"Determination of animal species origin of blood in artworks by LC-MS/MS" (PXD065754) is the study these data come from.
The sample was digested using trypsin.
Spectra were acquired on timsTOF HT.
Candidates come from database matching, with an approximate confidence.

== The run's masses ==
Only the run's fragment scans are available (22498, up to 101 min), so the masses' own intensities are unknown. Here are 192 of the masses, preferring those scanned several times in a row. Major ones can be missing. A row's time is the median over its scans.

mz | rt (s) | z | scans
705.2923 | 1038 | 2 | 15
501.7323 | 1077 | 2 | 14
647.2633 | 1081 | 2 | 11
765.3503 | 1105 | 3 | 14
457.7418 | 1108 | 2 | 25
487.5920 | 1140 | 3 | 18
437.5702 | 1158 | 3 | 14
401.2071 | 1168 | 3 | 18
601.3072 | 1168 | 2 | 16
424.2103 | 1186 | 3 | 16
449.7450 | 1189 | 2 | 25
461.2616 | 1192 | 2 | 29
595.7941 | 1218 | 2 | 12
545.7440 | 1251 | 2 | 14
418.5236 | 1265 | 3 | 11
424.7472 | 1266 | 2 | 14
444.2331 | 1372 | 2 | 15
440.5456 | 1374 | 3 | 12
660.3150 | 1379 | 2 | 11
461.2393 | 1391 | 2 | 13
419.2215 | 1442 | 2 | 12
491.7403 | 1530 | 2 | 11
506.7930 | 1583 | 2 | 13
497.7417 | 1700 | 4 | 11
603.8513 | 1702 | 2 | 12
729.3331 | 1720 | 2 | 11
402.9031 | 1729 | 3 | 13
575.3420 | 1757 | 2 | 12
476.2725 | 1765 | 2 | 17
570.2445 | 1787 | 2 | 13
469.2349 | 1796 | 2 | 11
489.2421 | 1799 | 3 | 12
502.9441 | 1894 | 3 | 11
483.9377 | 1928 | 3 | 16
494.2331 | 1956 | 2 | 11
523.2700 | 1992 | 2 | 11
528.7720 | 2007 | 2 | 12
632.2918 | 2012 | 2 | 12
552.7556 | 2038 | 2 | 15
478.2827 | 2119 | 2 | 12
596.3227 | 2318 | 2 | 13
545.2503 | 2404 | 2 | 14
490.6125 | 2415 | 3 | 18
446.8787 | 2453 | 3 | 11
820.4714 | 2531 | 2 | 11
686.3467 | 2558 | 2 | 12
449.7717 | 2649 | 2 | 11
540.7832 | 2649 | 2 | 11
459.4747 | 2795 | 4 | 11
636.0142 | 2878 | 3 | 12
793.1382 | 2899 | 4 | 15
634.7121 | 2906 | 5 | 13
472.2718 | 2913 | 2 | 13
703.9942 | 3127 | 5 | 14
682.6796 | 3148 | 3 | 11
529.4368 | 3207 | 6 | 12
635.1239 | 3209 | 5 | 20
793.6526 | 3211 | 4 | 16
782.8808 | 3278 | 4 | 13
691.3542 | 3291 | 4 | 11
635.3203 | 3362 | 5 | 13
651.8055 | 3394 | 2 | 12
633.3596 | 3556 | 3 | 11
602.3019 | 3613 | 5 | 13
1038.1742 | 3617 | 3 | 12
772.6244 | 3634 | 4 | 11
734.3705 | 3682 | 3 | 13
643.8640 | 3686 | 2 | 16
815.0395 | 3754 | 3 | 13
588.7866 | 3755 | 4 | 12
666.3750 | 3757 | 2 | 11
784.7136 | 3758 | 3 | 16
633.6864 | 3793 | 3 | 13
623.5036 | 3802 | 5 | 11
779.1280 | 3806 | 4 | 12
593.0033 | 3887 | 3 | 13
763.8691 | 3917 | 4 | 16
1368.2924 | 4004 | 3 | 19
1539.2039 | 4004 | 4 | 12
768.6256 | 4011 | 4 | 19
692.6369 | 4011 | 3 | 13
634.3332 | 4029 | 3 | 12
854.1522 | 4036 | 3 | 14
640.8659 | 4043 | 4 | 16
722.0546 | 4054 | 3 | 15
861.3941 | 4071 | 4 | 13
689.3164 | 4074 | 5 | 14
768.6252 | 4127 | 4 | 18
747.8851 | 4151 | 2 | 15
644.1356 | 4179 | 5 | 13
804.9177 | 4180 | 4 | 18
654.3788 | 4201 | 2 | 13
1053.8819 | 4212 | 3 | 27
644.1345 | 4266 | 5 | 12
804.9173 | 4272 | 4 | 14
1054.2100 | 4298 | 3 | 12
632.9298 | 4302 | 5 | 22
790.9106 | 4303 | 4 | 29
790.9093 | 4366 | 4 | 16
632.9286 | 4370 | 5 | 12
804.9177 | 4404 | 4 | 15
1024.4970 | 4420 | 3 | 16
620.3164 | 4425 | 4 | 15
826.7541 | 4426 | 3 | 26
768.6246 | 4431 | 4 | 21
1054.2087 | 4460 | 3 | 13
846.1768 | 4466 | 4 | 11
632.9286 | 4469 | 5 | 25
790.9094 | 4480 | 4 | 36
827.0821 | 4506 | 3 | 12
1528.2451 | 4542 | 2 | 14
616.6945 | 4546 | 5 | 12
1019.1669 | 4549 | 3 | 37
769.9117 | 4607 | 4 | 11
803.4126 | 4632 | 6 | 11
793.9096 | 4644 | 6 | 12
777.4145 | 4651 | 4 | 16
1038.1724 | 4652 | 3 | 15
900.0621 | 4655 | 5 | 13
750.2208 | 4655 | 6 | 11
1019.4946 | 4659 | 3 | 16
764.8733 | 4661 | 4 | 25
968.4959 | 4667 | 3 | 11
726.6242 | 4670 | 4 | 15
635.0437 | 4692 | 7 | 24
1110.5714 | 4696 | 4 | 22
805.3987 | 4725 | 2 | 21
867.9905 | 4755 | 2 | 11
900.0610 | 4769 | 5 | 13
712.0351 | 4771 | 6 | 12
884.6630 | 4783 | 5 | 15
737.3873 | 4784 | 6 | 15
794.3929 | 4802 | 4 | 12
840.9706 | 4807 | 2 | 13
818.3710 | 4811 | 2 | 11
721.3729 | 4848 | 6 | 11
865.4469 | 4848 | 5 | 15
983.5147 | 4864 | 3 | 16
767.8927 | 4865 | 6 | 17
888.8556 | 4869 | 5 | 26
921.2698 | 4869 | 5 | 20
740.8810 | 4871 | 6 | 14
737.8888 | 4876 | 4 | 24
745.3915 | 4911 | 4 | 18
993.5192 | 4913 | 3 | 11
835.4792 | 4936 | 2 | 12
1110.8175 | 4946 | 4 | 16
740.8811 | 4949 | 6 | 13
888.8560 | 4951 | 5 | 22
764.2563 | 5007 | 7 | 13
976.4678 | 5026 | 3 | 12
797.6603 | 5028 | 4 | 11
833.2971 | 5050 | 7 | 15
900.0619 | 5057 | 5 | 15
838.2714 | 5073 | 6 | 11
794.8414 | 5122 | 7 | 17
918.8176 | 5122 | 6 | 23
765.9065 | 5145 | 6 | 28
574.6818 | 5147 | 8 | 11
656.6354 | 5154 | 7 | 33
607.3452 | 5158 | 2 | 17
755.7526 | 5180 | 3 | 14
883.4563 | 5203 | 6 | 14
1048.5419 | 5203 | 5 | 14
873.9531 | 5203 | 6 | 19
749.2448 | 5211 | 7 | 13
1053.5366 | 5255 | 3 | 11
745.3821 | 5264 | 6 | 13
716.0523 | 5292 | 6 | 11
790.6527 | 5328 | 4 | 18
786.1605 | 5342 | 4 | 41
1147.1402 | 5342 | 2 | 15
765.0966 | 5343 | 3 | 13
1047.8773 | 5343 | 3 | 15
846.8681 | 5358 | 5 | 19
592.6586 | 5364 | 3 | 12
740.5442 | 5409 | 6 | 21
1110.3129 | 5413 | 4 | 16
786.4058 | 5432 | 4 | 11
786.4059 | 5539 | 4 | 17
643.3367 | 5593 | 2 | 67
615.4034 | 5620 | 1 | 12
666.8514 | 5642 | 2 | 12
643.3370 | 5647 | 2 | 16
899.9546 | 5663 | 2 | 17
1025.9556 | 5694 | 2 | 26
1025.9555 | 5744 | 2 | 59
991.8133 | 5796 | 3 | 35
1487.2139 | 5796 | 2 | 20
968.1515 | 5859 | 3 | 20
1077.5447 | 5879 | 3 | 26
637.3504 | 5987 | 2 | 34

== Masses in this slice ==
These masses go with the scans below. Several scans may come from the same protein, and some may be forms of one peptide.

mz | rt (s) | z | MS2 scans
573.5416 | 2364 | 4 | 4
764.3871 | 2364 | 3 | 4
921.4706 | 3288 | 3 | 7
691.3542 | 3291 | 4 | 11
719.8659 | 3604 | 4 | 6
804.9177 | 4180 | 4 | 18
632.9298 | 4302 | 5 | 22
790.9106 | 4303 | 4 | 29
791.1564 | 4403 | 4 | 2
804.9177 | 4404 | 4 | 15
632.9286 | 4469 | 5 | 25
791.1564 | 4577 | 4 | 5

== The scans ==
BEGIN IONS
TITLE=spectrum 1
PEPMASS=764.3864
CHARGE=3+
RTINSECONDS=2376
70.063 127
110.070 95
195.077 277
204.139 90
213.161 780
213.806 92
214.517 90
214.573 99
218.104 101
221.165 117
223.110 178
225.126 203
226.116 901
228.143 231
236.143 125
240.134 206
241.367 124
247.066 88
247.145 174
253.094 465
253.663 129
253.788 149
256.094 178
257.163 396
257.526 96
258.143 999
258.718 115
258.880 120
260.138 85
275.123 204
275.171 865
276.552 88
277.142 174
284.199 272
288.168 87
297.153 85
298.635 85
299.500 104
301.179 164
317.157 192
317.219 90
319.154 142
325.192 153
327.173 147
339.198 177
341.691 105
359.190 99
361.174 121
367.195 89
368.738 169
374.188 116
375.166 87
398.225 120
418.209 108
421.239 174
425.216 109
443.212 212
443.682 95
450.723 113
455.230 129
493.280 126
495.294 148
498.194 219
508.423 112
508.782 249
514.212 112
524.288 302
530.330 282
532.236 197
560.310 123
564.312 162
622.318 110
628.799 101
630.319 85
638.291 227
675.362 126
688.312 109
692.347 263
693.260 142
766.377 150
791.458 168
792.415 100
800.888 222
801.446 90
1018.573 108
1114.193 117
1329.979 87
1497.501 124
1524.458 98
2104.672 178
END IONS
Fragment assignments: 110.070 immonium H, 213.161 b2, 247.145 y4^2, 257.163 y2-H2O, 258.143 y2-NH3, 275.171 y2, 284.199 b3, 418.209 int. QAAF, 493.280 y4, 508.782 y9^2, 524.288 int. PQVQA, 564.312 y5
Best match: VLAHHFGHDFNPQVQAAFQK [75%]; else something unlisted [25%]
Source protein: Hemoglobin subunit beta-A/B (HBB, P07412) (or a close relative), if the peptide is right

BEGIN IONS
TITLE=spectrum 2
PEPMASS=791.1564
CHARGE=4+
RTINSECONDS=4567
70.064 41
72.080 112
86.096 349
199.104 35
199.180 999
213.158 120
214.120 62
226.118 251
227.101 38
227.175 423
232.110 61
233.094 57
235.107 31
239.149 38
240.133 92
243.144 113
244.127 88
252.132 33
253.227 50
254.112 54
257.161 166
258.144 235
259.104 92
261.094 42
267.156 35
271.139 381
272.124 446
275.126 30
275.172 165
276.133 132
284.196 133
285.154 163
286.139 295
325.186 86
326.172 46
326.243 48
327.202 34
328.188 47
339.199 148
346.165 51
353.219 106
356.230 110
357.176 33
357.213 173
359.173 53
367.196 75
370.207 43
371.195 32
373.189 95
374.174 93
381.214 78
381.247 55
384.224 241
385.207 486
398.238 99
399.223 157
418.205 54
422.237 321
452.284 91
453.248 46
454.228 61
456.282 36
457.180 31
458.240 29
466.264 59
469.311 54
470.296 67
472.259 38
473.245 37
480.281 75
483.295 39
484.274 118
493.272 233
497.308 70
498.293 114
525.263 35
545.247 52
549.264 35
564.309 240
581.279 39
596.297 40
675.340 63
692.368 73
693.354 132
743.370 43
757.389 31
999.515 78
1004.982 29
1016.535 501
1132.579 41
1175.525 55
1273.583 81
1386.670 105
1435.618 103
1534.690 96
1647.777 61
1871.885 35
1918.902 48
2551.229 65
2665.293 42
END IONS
Fragment assignments: 70.064 immonium P, 72.080 immonium V, 86.096 immonium L/I, 199.180 a2, 227.175 b2, 257.161 y2-H2O, 258.144 y2-NH3, 271.139 int. QAA, 272.124 int. GN[+0.9840]V, 275.172 y2, 284.196 b3, 286.139 int. LGN[+0.9840], 325.186 int. PQV, 328.188 int. N[+0.9840]VL, 359.173 int. VC[+57.0215]V, 370.207 int. VQAA, 373.189 int. LVC[+57.0215], 381.214 b4-H2O, 385.207 int. LGN[+0.9840]V, 399.223 b4, 418.205 int. QAAF, 422.237 y3, 453.248 int. PQVQ, 457.180 int. FGHD, 470.296 a5, 472.259 int. VLVC[+57.0215], 480.281 b5-H2O, 493.272 y4, 498.293 b5, 564.309 y5, 675.340 y6-NH3, 692.368 y6, 999.515 y9-NH3, 1004.982 y17^2, 1016.535 y9, 1871.885 y16, 2551.229 y22
Best match: LLGN[+0.9840]VLVC[+57.0215]VLAHHFGHDFN[+0.9840]PQVQAAFQK [40%]; else LLGNVLVC[+57.0215]VLAHHFGHDFN[+0.9840]PQVQAAFQK picked at isotope +1 [30%]; else something unlisted [30%]
Source protein: Hemoglobin subunit beta-A/B (HBB, P07412) (or a close relative), if the peptide is right

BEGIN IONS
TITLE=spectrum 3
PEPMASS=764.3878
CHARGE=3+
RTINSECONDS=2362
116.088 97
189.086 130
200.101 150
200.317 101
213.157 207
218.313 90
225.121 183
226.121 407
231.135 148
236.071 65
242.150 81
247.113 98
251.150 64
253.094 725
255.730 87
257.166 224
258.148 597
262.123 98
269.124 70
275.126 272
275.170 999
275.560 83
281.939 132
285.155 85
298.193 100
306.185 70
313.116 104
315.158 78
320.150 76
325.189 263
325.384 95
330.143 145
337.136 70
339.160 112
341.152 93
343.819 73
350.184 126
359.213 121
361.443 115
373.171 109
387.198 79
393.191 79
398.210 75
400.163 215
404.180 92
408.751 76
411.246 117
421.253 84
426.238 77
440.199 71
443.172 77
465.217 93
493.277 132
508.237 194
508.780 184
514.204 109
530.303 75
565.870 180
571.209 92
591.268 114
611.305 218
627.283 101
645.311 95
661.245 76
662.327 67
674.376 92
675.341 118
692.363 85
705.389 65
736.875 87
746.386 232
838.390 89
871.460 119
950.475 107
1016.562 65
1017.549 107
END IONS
Fragment assignments: 213.157 b2, 258.148 y2-NH3, 275.170 y2, 325.189 int. PQV, 400.163 int. HDF, 421.253 b4, 493.277 y4, 508.780 y9^2, 514.204 int. HDFN, 675.341 y6-NH3, 692.363 y6, 705.389 b6, 1016.562 y9
Best match: VLAHHFGHDFNPQVQAAFQK [65%]; else something unlisted [35%]
Source protein: Hemoglobin subunit beta-A/B (HBB, P07412) (or a close relative), if the peptide is right

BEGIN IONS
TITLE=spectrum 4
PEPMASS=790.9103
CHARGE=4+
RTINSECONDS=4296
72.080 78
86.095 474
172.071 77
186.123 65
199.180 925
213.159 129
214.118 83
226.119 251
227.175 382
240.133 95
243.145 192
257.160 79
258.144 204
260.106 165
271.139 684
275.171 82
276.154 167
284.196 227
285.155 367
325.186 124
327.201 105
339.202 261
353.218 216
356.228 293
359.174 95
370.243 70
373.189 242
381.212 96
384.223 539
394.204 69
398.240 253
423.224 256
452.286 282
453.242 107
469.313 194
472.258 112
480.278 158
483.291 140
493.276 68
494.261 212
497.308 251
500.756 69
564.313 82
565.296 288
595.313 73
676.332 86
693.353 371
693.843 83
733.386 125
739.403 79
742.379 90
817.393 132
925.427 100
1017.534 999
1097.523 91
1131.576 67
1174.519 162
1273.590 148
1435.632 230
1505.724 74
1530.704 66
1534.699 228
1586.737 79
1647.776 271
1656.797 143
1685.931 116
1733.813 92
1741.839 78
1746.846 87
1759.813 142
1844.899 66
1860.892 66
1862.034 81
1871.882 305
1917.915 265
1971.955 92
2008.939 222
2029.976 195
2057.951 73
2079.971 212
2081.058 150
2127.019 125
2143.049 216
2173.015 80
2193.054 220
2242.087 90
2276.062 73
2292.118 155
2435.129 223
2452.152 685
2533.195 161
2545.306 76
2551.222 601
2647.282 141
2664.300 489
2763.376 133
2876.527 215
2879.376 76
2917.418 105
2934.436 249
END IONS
Fragment assignments: 72.080 immonium V, 86.095 immonium L/I, 172.071 int. GN, 186.123 int. NV-CO, 199.180 a2, 213.159 int. VL, 214.118 int. NV, 226.119 int. PQ, 227.175 b2, 258.144 y2-H2O, 260.106 int. VC[+57.0215], 271.139 int. GNV, 276.154 y2, 284.196 b3, 285.155 int. LGN, 325.186 int. PQV, 327.201 int. NVL, 359.174 int. VC[+57.0215]V, 370.243 a4, 373.189 int. LVC[+57.0215], 381.212 b4-NH3, 384.223 int. LGNV, 398.240 b4, 423.224 y3, 453.242 int. PQVQ, 469.313 a5, 472.258 int. VLVC[+57.0215], 480.278 b5-NH3, 494.261 y4, 497.308 b5, 500.756 y9-NH3^2, 565.296 y5, 676.332 y6-NH3, 693.353 y6, 1017.534 y9, 1131.576 y10, 1871.882 y16, 2008.939 y17, 2079.971 y18, 2193.054 y19, 2292.118 y20, 2435.129 y21-NH3, 2452.152 y21, 2533.195 y22-H2O, 2551.222 y22, 2647.282 y23-NH3, 2664.300 y23, 2763.376 y24, 2917.418 y26-NH3, 2934.436 y26
Best match: LLGNVLVC[+57.0215]VLAHHFGHDFNPQVQAAFQ[+0.9840]K [80%]; else something unlisted [20%]
Source protein: Hemoglobin subunit beta-A/B (HBB, P07412) (or a close relative), if the peptide is right

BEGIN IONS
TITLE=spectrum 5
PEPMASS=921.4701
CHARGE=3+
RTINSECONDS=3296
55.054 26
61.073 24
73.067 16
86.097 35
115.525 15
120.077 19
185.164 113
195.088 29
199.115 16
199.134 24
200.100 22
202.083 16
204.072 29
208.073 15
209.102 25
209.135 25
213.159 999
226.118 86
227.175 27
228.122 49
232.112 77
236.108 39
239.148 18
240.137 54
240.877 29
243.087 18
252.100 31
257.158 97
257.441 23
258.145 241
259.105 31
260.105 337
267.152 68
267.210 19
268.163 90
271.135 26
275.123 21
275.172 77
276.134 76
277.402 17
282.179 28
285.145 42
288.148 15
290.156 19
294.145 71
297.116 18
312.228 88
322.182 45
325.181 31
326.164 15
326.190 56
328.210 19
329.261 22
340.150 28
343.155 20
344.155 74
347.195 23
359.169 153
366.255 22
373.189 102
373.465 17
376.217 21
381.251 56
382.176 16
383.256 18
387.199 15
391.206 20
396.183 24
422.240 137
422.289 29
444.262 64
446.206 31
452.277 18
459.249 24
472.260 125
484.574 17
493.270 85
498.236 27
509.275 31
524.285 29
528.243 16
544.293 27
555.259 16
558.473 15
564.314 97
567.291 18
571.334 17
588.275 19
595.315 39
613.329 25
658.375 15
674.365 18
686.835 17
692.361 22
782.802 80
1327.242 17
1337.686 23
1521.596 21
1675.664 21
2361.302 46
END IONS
Fragment assignments: 86.097 immonium L/I, 185.164 a2, 213.159 b2, 258.145 y2-NH3, 275.172 y2, 312.228 b3, 359.169 int. FNP, 373.189 int. LVC[+57.0215], 422.240 y3, 444.262 a4, 459.249 int. LAHH, 472.260 b4, 493.270 y4, 524.285 int. PQVQA, 564.314 y5, 571.334 b5, 692.361 y6
Best match: VLVC[+57.0215]VLAHHFGHDFNPQVQAAFQK [90%]
Source protein: Hemoglobin subunit beta-A/B (HBB, P07412) (or a close relative)

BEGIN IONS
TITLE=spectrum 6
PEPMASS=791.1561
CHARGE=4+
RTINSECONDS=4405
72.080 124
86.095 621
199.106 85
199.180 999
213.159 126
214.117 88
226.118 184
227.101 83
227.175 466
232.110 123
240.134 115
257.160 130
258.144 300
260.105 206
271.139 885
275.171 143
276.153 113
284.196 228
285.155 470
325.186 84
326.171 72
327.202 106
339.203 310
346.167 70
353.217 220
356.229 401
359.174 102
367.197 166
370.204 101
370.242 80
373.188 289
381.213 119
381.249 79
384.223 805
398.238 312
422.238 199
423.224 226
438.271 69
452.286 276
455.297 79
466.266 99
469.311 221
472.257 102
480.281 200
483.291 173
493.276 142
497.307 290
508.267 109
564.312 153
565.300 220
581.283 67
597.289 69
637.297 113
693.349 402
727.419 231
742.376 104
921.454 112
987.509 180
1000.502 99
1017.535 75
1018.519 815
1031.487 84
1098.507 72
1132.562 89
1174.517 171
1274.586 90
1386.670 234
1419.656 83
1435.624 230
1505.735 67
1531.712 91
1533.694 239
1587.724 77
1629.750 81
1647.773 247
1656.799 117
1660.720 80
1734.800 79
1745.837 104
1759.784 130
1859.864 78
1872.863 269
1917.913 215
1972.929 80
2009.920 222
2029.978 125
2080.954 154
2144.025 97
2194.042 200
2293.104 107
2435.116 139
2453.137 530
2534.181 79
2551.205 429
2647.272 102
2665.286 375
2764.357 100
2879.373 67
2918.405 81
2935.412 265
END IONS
Relative to scan 5, the neutral mass is about 399.21 Da heavier. The peaks in common include that scan's y2, y3, y4 and y5.
Fragment assignments: 72.080 immonium V, 86.095 immonium L/I, 199.106 int. PQ[+0.9840]-CO, 199.180 a2, 213.159 int. VL, 214.117 int. NV, 227.101 int. PQ[+0.9840], 227.175 b2, 232.110 int. VC[+57.0215]-CO, 257.160 y2-H2O, 258.144 y2-NH3, 260.105 int. VC[+57.0215], 271.139 int. GNV, 275.171 y2, 284.196 b3, 285.155 int. LGN, 326.171 int. PQ[+0.9840]V, 327.202 int. NVL, 359.174 int. VC[+57.0215]V, 370.242 a4, 373.188 int. LVC[+57.0215], 381.213 b4-NH3, 384.223 int. LGNV, 398.238 b4, 422.238 y3, 469.311 a5, 472.257 int. VLVC[+57.0215], 480.281 b5-NH3, 493.276 y4, 497.307 b5, 564.312 y5, 597.289 int. PQ[+0.9840]VQ[+0.9840]AA, 693.349 y6, 1018.519 y9, 1132.562 y10, 1531.712 y13, 1872.863 y16, 2009.920 y17, 2080.954 y18, 2194.042 y19, 2293.104 y20, 2435.116 y21-H2O, 2453.137 y21, 2534.181 y22-H2O, 2647.272 y23-H2O, 2665.286 y23, 2764.357 y24, 2918.405 y26-NH3, 2935.412 y26
Best match: LLGNVLVC[+57.0215]VLAHHFGHDFNPQ[+0.9840]VQ[+0.9840]AAFQK [95%]
Source protein: Hemoglobin subunit beta-A/B (HBB, P07412) (or a close relative)

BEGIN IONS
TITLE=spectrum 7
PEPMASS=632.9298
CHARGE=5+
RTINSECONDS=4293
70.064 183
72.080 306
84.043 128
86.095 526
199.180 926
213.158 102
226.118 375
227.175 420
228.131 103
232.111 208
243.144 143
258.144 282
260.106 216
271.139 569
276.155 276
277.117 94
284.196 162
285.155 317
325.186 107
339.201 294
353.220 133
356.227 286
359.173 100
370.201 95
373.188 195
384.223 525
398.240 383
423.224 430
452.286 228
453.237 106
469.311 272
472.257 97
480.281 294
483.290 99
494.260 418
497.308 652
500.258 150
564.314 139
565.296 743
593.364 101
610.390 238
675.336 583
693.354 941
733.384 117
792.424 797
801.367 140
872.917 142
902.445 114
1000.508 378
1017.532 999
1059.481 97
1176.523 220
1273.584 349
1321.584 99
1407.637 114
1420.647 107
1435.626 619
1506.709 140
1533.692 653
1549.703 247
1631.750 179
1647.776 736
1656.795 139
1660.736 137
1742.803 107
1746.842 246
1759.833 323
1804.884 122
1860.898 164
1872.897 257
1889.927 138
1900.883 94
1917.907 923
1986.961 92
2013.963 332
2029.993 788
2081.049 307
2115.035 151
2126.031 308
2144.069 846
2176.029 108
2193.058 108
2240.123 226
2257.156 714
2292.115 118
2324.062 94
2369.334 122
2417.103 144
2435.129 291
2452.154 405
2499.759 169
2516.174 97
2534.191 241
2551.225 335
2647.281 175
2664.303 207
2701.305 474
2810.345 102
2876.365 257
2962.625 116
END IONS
Compared with scan 6, the neutral mass is about 0.98 Da lighter. The peaks in common include scan 6's b2, b3, b4, b5 and y6. Shifted by that mass: scan 6's y9 to 1017.532, y19 to 2193.058, y20 to 2292.115, y21 to 2452.154, y23 to 2664.303.
Fragment assignments: 70.064 immonium P, 72.080 immonium V, 84.043 immonium Q-NH3, 86.095 immonium L/I, 199.180 a2, 213.158 int. VL, 226.118 int. PQ, 227.175 b2, 232.111 int. VC[+57.0215]-CO, 258.144 y2-H2O, 260.106 int. VC[+57.0215], 271.139 int. GNV, 276.155 y2, 277.117 int. FQ[+0.9840], 284.196 b3, 285.155 int. LGN, 325.186 int. PQV, 359.173 int. VC[+57.0215]V, 373.188 int. LVC[+57.0215], 384.223 int. LGNV, 398.240 b4, 423.224 y3, 469.311 a5, 472.257 int. VLVC[+57.0215], 480.281 b5-NH3, 494.260 y4, 497.308 b5, 565.296 y5, 593.364 b6-NH3, 610.390 b6, 693.354 y6, 792.424 y7, 1000.508 y9-NH3, 1017.532 y9, 2144.069 b19, 2176.029 y19-NH3, 2193.058 y19, 2292.115 y20, 2435.129 y21-NH3, 2452.154 y21, 2534.191 y22-NH3, 2551.225 y22, 2647.281 y23-NH3, 2664.303 y23
Best match: LLGNVLVC[+57.0215]VLAHHFGHDFNPQVQAAFQ[+0.9840]K [99%]
Source protein: Hemoglobin subunit beta-A/B (HBB, P07412) (or a close relative)

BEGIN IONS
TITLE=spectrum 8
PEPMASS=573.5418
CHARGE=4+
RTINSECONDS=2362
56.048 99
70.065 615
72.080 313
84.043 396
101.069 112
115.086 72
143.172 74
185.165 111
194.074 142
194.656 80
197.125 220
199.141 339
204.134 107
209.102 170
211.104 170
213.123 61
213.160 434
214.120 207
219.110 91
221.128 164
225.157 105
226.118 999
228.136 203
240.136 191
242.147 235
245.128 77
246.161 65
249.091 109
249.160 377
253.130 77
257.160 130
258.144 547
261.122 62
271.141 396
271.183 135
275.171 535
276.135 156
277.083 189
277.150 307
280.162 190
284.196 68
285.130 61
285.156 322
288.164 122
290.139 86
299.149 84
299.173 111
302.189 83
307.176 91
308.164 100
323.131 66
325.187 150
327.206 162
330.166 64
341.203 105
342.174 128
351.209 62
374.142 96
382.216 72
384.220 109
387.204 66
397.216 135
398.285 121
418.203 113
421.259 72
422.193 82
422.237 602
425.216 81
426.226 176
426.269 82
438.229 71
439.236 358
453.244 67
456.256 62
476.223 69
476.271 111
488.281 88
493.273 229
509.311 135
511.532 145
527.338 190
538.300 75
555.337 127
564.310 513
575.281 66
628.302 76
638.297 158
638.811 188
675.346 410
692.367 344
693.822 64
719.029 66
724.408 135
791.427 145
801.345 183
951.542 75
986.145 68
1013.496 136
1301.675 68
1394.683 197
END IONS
Against scan 5, the neutral mass is about 471.25 Da lighter. The peaks in common include that scan's b2, y2, y3, y4, y5 and y6.
Fragment assignments: 70.065 immonium P, 72.080 immonium V, 84.043 immonium Q-NH3, 101.069 immonium Q, 185.165 a2, 213.160 b2, 257.160 y2-H2O, 258.144 y2-NH3, 271.141 int. QAA, 275.171 y2, 284.196 b3, 325.187 int. PQV, 418.203 int. QAAF, 421.259 b4, 422.193 int. HHF, 422.237 y3, 453.244 int. PQVQ, 493.273 y4, 564.310 y5, 638.297 b11^2, 675.346 y6-NH3, 692.367 y6, 791.427 y7
Best match: VLAHHFGHDFNPQVQAAFQK [99%]
Source protein: Hemoglobin subunit beta-A/B (HBB, P07412) (or a close relative)

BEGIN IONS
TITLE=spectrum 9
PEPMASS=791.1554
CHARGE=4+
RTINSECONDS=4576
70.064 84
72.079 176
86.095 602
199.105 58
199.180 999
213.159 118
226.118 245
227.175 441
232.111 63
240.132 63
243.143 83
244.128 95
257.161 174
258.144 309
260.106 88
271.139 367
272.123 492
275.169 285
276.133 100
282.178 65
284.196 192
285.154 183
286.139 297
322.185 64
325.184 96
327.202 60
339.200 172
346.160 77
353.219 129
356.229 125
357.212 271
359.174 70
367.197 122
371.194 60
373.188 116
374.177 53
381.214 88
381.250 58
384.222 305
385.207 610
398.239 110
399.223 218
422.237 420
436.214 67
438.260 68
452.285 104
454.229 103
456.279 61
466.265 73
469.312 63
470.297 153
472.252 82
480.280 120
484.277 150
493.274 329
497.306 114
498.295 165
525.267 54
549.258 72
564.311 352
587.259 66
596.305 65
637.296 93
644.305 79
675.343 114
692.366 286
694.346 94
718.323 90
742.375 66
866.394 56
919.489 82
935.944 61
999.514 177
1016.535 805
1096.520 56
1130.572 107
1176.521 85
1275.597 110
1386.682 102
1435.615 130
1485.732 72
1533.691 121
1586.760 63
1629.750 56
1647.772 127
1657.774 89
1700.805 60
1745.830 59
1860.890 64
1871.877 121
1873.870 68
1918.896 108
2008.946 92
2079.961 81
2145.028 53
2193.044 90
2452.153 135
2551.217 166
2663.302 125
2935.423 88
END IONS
Fragment assignments: 70.064 immonium P, 72.079 immonium V, 86.095 immonium L/I, 199.180 a2, 213.159 int. VL, 226.118 int. PQ, 227.175 b2, 232.111 int. VC[+57.0215]-CO, 257.161 y2-H2O, 258.144 y2-NH3, 260.106 int. VC[+57.0215], 271.139 int. QAA, 272.123 int. GN[+0.9840]V, 275.169 y2, 276.133 int. FQ, 284.196 b3, 286.139 int. LGN[+0.9840], 322.185 int. LAH, 325.184 int. PQV, 346.160 int. AHH, 359.174 int. VC[+57.0215]V, 373.188 int. LVC[+57.0215], 381.214 b4-H2O, 385.207 int. LGN[+0.9840]V, 399.223 b4, 422.237 y3, 470.297 a5, 472.252 int. VLVC[+57.0215], 480.280 b5-H2O, 493.274 y4, 498.295 b5, 564.311 y5, 675.343 y6-NH3, 692.366 y6, 919.489 y8, 935.944 y16^2, 999.514 y9-NH3, 1016.535 y9, 1096.520 y19^2, 1130.572 y10, 1275.597 y22^2, 1586.760 y14, 2145.028 b19, 2663.302 y23
Best match: LLGN[+0.9840]VLVC[+57.0215]VLAHHFGHDFNPQVQAAFQK picked at isotope +1 [75%]; else LLGN[+0.9840]VLVC[+57.0215]VLAHHFGHDFN[+0.9840]PQVQAAFQK [10%]; else something unlisted [15%]
Source protein: Hemoglobin subunit beta-A/B (HBB, P07412) (or a close relative)

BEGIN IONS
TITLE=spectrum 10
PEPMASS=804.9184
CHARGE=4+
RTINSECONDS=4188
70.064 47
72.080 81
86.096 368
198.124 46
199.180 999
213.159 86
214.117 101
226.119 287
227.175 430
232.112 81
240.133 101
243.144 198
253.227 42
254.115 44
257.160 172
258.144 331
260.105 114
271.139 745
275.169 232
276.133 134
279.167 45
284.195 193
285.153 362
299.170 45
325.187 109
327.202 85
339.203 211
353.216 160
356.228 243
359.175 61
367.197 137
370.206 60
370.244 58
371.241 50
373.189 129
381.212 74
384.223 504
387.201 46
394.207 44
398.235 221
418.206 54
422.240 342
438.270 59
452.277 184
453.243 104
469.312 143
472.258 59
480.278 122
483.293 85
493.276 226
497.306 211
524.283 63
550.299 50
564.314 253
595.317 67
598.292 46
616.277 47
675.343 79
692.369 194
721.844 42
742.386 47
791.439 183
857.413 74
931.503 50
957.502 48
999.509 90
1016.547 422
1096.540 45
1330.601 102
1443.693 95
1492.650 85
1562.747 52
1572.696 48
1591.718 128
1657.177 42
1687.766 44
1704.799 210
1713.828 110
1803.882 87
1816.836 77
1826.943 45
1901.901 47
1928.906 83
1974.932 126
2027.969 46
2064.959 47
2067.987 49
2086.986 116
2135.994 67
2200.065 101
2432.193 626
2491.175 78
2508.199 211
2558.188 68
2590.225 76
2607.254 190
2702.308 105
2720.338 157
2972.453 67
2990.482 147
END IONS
Fragment assignments: 70.064 immonium P, 72.080 immonium V, 86.096 immonium L/I, 198.124 int. PQ-CO, 199.180 a2, 213.159 int. VL, 214.117 int. NV, 226.119 int. PQ, 227.175 b2, 232.112 int. VC[+57.0215]-CO, 257.160 y2-H2O, 258.144 y2-NH3, 260.105 int. VC[+57.0215], 271.139 int. GNV, 275.169 y2, 276.133 int. FQ, 284.195 b3, 285.153 int. LGN, 299.170 int. VQA, 325.187 int. PQV, 327.202 int. NVL, 359.175 int. VC[+57.0215]V, 370.206 int. VQAA, 370.244 a4, 373.189 int. LVC[+57.0215], 381.212 b4-NH3, 384.223 int. LGNV, 398.235 b4, 418.206 int. QAAF, 422.240 y3, 453.243 int. PQVQ, 469.312 a5, 472.258 int. VLVC[+57.0215], 480.278 b5-NH3, 493.276 y4, 497.306 b5, 524.283 int. PQVQA, 564.314 y5, 595.317 int. PQVQAA, 675.343 y6-NH3, 692.369 y6, 791.439 y7, 999.509 y9-NH3, 1016.547 y9, 2064.959 y17, 2135.994 y18, 2491.175 y21-NH3, 2508.199 y21, 2590.225 y22-NH3, 2607.254 y22, 2702.308 y23-H2O, 2720.338 y23, 2972.453 y26-H2O, 2990.482 y26
Best match: LLGNVLVC[+57.0215]VLAH[+57.0215]HFGHDFNPQVQAAFQK [15%]; else LLGNVLVC[+57.0215]VLAHH[+57.0215]FGHDFNPQVQAAFQK [15%]; else LLGNVLVC[+57.0215]VLAHHFGH[+57.0215]DFNPQVQAAFQK [15%]; else LLGNVLVC[+57.0215]VLAHHFGHD[+57.0215]FNPQVQAAFQK [15%]; else something unlisted [40%]
Source protein: Hemoglobin subunit beta-A/B (HBB, P07412) (or a close relative), if the peptide is right

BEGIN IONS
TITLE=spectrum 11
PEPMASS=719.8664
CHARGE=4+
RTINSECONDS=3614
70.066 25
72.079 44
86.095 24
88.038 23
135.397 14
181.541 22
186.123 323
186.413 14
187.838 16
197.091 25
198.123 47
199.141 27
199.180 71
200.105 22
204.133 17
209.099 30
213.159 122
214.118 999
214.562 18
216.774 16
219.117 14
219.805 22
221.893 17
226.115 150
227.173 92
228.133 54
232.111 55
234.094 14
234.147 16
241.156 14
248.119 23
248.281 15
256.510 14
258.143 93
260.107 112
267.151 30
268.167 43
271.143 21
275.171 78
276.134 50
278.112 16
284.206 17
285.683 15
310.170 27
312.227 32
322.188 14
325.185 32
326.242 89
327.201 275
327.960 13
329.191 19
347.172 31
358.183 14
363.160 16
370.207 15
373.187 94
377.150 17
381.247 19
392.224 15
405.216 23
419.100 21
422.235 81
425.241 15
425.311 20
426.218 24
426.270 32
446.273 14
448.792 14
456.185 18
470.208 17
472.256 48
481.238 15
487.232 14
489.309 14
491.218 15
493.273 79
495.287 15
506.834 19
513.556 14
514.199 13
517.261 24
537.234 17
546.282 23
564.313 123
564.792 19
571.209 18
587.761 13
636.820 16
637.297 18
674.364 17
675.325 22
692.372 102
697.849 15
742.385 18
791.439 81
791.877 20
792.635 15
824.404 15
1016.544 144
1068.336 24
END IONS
Compared with scan 5, this peptide measures about 114.05 Da heavier. Recurring here: scan 5's y2, y3, y4, y5 and y6. Moved by the same mass: scan 5's b2 to 327.201 (b3 here), b3 to 426.270 (b4 here).
Fragment assignments: 70.066 immonium P, 72.079 immonium V, 86.095 immonium L/I, 88.038 immonium D, 186.123 a2, 197.091 b2-NH3, 213.159 int. VL, 214.118 b2, 228.133 int. QV, 232.111 int. VC[+57.0215]-CO, 258.143 y2-NH3, 260.107 int. VC[+57.0215], 275.171 y2, 276.134 int. FQ, 310.170 b3-NH3, 312.227 int. VLV, 322.188 int. LAH, 325.185 int. PQV, 327.201 b3, 347.172 int. AFQ, 370.207 int. VQAA, 373.187 int. LVC[+57.0215], 405.216 y3-NH3, 422.235 y3, 426.270 b4, 472.256 int. VLVC[+57.0215], 487.232 int. FNPQ, 493.273 y4, 564.313 y5, 692.372 y6, 791.439 y7, 791.877 b14-NH3^2, 1016.544 y9
Best match: NVLVC[+57.0215]VLAHHFGHDFNPQVQAAFQK [90%]
Source protein: Hemoglobin subunit beta-A/B (HBB, P07412) (or a close relative)

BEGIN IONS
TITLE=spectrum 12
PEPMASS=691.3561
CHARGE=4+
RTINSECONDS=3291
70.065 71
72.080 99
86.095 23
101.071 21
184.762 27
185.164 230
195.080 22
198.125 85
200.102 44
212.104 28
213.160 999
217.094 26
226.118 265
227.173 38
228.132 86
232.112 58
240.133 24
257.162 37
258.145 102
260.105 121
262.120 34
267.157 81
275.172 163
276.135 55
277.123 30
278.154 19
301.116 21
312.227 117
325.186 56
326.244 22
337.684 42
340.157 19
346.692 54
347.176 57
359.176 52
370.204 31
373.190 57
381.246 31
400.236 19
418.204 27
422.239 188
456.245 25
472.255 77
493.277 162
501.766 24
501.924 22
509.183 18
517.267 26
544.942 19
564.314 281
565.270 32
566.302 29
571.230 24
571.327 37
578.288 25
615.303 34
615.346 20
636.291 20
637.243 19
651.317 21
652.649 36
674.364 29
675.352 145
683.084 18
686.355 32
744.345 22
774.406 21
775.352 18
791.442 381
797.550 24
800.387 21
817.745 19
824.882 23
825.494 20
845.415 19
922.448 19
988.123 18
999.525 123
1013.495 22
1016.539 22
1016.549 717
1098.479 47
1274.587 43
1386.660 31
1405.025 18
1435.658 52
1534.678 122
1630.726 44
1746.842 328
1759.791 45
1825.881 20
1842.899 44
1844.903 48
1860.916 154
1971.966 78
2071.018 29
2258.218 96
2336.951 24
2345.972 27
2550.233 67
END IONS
Same neutral mass as scan 5, in a different charge state and at about the same time. The peaks in common include scan 5's b2, b3, b4, b5, y2, y3, y4 and y5.
Fragment assignments: 70.065 immonium P, 72.080 immonium V, 86.095 immonium L/I, 101.071 immonium Q, 185.164 a2, 198.125 int. PQ-CO, 200.102 int. QA, 212.104 int. NP, 213.160 b2, 226.118 int. PQ, 228.132 int. QV, 232.112 int. VC[+57.0215]-CO, 257.162 y2-H2O, 258.145 y2-NH3, 260.105 int. VC[+57.0215], 262.120 int. FN, 275.172 y2, 276.135 int. FQ, 312.227 b3, 325.186 int. PQV, 346.692 y6^2, 359.176 int. VC[+57.0215]V, 373.190 int. LVC[+57.0215], 422.239 y3, 472.255 b4, 493.277 y4, 544.942 b14^3, 564.314 y5, 571.327 b5, 615.303 b16^3, 675.352 y6-NH3, 774.406 y7-NH3, 791.442 y7, 922.448 b16^2, 999.525 y9-NH3, 1016.549 y9, 1746.842 b15, 1825.881 b16-H2O, 1971.966 b17, 2071.018 b18, 2550.233 y22
Best match: VLVC[+57.0215]VLAHHFGHDFNPQVQAAFQK [99%]
Source protein: Hemoglobin subunit beta-A/B (HBB, P07412) (or a close relative)

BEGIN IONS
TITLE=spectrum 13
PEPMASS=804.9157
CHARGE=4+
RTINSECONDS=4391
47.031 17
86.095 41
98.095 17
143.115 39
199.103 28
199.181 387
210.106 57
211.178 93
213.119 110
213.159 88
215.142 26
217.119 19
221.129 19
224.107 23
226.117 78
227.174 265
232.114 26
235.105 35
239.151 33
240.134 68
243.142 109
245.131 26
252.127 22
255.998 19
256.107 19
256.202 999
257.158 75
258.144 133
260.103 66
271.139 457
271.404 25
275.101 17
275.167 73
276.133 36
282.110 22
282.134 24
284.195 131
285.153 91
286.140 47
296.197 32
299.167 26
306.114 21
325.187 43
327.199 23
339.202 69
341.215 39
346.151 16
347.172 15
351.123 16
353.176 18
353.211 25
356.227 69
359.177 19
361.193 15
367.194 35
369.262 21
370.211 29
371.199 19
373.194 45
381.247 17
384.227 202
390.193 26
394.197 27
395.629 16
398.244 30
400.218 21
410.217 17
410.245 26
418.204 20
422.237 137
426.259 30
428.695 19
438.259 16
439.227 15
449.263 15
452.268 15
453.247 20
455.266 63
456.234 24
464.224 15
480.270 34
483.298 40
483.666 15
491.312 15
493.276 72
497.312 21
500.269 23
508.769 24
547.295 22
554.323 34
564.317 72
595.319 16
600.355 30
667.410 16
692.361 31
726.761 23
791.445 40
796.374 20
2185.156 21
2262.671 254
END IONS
Fragment assignments: 86.095 immonium L/I, 143.115 a1, 256.202 a2, 257.158 y2-H2O, 258.144 y2-NH3, 271.139 int. GNV, 275.167 y2, 284.195 b2, 285.153 int. LGN, 299.167 int. VQA, 325.187 int. PQV, 327.199 int. NVL, 341.215 b3, 347.172 int. AFQ, 418.204 int. QAAF, 422.237 y3, 439.227 int. NPQV, 455.266 b4, 493.276 y4, 500.269 y9-NH3^2, 508.769 y9^2, 547.295 y5-NH3, 554.323 b5, 564.317 y5, 595.319 int. PQVQAA, 667.410 b6, 692.361 y6, 791.445 y7
Best match: [+57.0215]-LLGNVLVC[+57.0215]VLAHHFGHDFNPQVQAAFQK [25%]; else something unlisted [75%]
Source protein: Hemoglobin subunit beta-A/B (HBB, P07412) (or a close relative), if the peptide is right

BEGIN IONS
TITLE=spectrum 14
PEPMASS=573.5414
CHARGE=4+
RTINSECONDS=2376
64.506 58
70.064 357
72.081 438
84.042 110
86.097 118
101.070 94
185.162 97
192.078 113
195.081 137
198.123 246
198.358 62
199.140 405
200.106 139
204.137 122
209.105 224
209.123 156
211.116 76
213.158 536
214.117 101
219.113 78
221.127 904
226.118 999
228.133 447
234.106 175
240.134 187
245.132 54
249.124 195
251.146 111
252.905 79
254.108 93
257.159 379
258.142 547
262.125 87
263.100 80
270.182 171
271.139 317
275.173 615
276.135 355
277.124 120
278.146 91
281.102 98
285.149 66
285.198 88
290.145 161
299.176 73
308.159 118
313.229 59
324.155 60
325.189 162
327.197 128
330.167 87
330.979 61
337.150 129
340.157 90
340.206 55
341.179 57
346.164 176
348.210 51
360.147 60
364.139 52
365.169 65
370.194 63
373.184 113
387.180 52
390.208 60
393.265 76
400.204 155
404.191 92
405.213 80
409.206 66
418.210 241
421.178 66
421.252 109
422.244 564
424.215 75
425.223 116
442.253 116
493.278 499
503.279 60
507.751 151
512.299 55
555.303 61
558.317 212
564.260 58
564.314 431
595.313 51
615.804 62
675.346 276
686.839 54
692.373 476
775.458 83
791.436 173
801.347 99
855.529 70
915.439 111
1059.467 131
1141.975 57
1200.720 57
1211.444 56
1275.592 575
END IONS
The same precursor as scan 8 and at about the same time. The peaks in common include scan 8's b2, b4, y2, y3, y4, y5, y6 and y7.
Fragment assignments: 70.064 immonium P, 72.081 immonium V, 86.097 immonium L/I, 101.070 immonium Q, 185.162 a2, 213.158 b2, 257.159 y2-H2O, 258.142 y2-NH3, 271.139 int. QAA, 275.173 y2, 325.189 int. PQV, 346.164 int. AHH, 405.213 y3-NH3, 418.210 int. QAAF, 421.252 b4, 422.244 y3, 493.278 y4, 507.751 b9^2, 558.317 b5, 564.314 y5, 675.346 y6-NH3, 686.839 b12^2, 692.373 y6, 791.436 y7, 1275.592 b11
Best match: VLAHHFGHDFNPQVQAAFQK [99%]
Source protein: Hemoglobin subunit beta-A/B (HBB, P07412) (or a close relative)

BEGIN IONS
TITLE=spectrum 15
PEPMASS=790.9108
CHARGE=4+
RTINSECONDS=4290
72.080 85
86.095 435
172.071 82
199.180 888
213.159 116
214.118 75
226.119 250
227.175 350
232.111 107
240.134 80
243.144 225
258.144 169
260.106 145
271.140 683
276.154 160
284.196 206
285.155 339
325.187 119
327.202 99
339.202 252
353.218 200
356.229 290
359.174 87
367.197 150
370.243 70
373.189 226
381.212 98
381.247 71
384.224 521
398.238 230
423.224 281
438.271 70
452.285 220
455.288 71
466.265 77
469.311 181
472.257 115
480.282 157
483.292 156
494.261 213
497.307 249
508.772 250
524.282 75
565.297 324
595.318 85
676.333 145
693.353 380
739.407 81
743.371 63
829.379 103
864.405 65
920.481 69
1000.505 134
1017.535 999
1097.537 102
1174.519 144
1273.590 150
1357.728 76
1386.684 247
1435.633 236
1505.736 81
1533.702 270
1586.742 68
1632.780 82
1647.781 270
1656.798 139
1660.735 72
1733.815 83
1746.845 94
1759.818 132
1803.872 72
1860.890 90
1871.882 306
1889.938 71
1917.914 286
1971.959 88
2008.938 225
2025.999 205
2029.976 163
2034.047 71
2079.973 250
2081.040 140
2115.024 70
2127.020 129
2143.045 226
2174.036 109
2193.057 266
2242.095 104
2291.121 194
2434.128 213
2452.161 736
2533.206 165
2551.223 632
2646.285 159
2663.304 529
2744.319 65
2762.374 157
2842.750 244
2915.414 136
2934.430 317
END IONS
The same neutral mass as scan 7, in a different charge state and at about the same time. Shared peaks include scan 7's y3, y4, y5, y6, y9, y19, y21 and y22.
Fragment assignments: 72.080 immonium V, 86.095 immonium L/I, 172.071 int. GN, 199.180 a2, 213.159 int. VL, 214.118 int. NV, 226.119 int. PQ, 227.175 b2, 232.111 int. VC[+57.0215]-CO, 258.144 y2-H2O, 260.106 int. VC[+57.0215], 271.140 int. GNV, 276.154 y2, 284.196 b3, 285.155 int. LGN, 325.187 int. PQV, 327.202 int. NVL, 359.174 int. VC[+57.0215]V, 370.243 a4, 373.189 int. LVC[+57.0215], 381.212 b4-NH3, 384.224 int. LGNV, 398.238 b4, 423.224 y3, 469.311 a5, 472.257 int. VLVC[+57.0215], 480.282 b5-NH3, 494.261 y4, 497.307 b5, 524.282 int. PQVQA, 565.297 y5, 595.318 int. PQVQAA, 676.333 y6-NH3, 693.353 y6, 920.481 y8, 1000.505 y9-NH3, 1017.535 y9, 1871.882 y16, 2008.938 y17, 2079.973 y18, 2193.057 y19, 2434.128 y21-H2O, 2452.161 y21, 2533.206 y22-H2O, 2551.223 y22, 2646.285 y23-H2O, 2934.430 y26
Best match: LLGNVLVC[+57.0215]VLAHHFGHDFNPQVQAAFQ[+0.9840]K [99%]
Source protein: Hemoglobin subunit beta-A/B (HBB, P07412) (or a close relative)

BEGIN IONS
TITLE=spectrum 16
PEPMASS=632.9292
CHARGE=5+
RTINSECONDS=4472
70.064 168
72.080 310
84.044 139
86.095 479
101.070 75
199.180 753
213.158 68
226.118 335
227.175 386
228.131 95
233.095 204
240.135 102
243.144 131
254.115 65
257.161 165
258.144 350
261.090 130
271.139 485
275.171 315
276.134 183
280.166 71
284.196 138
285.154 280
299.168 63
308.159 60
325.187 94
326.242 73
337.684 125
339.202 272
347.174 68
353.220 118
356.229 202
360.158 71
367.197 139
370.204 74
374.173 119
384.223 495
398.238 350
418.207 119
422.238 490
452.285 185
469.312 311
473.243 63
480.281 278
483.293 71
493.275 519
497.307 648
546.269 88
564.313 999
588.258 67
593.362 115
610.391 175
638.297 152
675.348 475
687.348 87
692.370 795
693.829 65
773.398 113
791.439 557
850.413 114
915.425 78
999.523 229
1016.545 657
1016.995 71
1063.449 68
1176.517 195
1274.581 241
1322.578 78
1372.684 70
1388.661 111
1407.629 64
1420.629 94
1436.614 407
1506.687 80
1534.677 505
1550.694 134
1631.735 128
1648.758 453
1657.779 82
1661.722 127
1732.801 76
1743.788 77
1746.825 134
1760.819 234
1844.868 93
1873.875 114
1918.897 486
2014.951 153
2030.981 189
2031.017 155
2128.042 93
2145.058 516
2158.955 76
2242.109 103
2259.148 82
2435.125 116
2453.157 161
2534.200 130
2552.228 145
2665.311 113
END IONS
Fragment assignments: 70.064 immonium P, 72.080 immonium V, 84.044 immonium Q-NH3, 86.095 immonium L/I, 101.070 immonium Q, 199.180 a2, 213.158 int. VL, 226.118 int. PQ, 227.175 b2, 228.131 int. QV, 257.161 y2-H2O, 258.144 y2-NH3, 271.139 int. GNV, 275.171 y2, 276.134 int. FQ, 284.196 b3, 285.154 int. LGN, 299.168 int. VQA, 325.187 int. PQV, 370.204 int. VQAA, 384.223 int. LGNV, 398.238 b4, 418.207 int. QAAF, 422.238 y3, 469.312 a5, 480.281 b5-NH3, 493.275 y4, 497.307 b5, 564.313 y5, 593.362 b6-NH3, 610.391 b6, 675.348 y6-NH3, 692.370 y6, 791.439 y7, 999.523 y9-NH3, 1016.545 y9, 2128.042 b19-NH3, 2145.058 b19, 2242.109 b20, 2435.125 y21-NH3, 2534.200 y22-NH3
Best match: LLGNVLVC[+57.0215]VLAHHFGHDFN[+0.9840]PQVQAAFQK [50%]; else LLGNVLVC[+57.0215]VLAHHFGHDFNPQVQAAFQK picked at isotope +1 [10%]; else something unlisted [40%]
Source protein: Hemoglobin subunit beta-A/B (HBB, P07412) (or a close relative), if the peptide is right

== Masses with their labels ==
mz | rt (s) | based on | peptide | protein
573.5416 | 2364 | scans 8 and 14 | VLAHHFGHDFNPQVQAAFQK | HBB (or a close relative)
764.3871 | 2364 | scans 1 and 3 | VLAHHFGHDFNPQVQAAFQK (uncertain) | HBB (or a close relative), if the peptide is right
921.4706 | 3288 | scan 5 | VLVC[+57.0215]VLAHHFGHDFNPQVQAAFQK | HBB (or a close relative)
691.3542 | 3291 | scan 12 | VLVC[+57.0215]VLAHHFGHDFNPQVQAAFQK | HBB (or a close relative)
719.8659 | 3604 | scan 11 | NVLVC[+57.0215]VLAHHFGHDFNPQVQAAFQK | HBB (or a close relative)
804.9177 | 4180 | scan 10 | LLGNVLVC[+57.0215]VLAH[+57.0215]HFGHDFNPQVQAAFQK (only a guess) | HBB (or a close relative), if the peptide is right
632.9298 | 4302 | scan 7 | LLGNVLVC[+57.0215]VLAHHFGHDFNPQVQAAFQ[+0.9840]K | HBB (or a close relative)
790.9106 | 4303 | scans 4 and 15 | LLGNVLVC[+57.0215]VLAHHFGHDFNPQVQAAFQ[+0.9840]K | HBB (or a close relative)
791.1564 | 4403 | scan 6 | LLGNVLVC[+57.0215]VLAHHFGHDFNPQ[+0.9840]VQ[+0.9840]AAFQK | HBB (or a close relative)
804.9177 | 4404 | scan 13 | [+57.0215]-LLGNVLVC[+57.0215]VLAHHFGHDFNPQVQAAFQK (only a guess) | HBB (or a close relative), if the peptide is right
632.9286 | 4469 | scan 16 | LLGNVLVC[+57.0215]VLAHHFGHDFN[+0.9840]PQVQAAFQK (only a guess) | HBB (or a close relative), if the peptide is right
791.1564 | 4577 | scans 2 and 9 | LLGN[+0.9840]VLVC[+57.0215]VLAHHFGHDFNPQVQAAFQK picked at isotope +1 (uncertain) | HBB (or a close relative)

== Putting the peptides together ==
- Scans 5, 6, 7, 8, 9, 11, 12, 14 and 15: 4 peptides of Hemoglobin subunit beta-A/B (HBB, P07412). These scans cover residues 105-132 of its 146 residues. Scans 1, 2, 3, 4, 10, 13 and 16 may belong here too.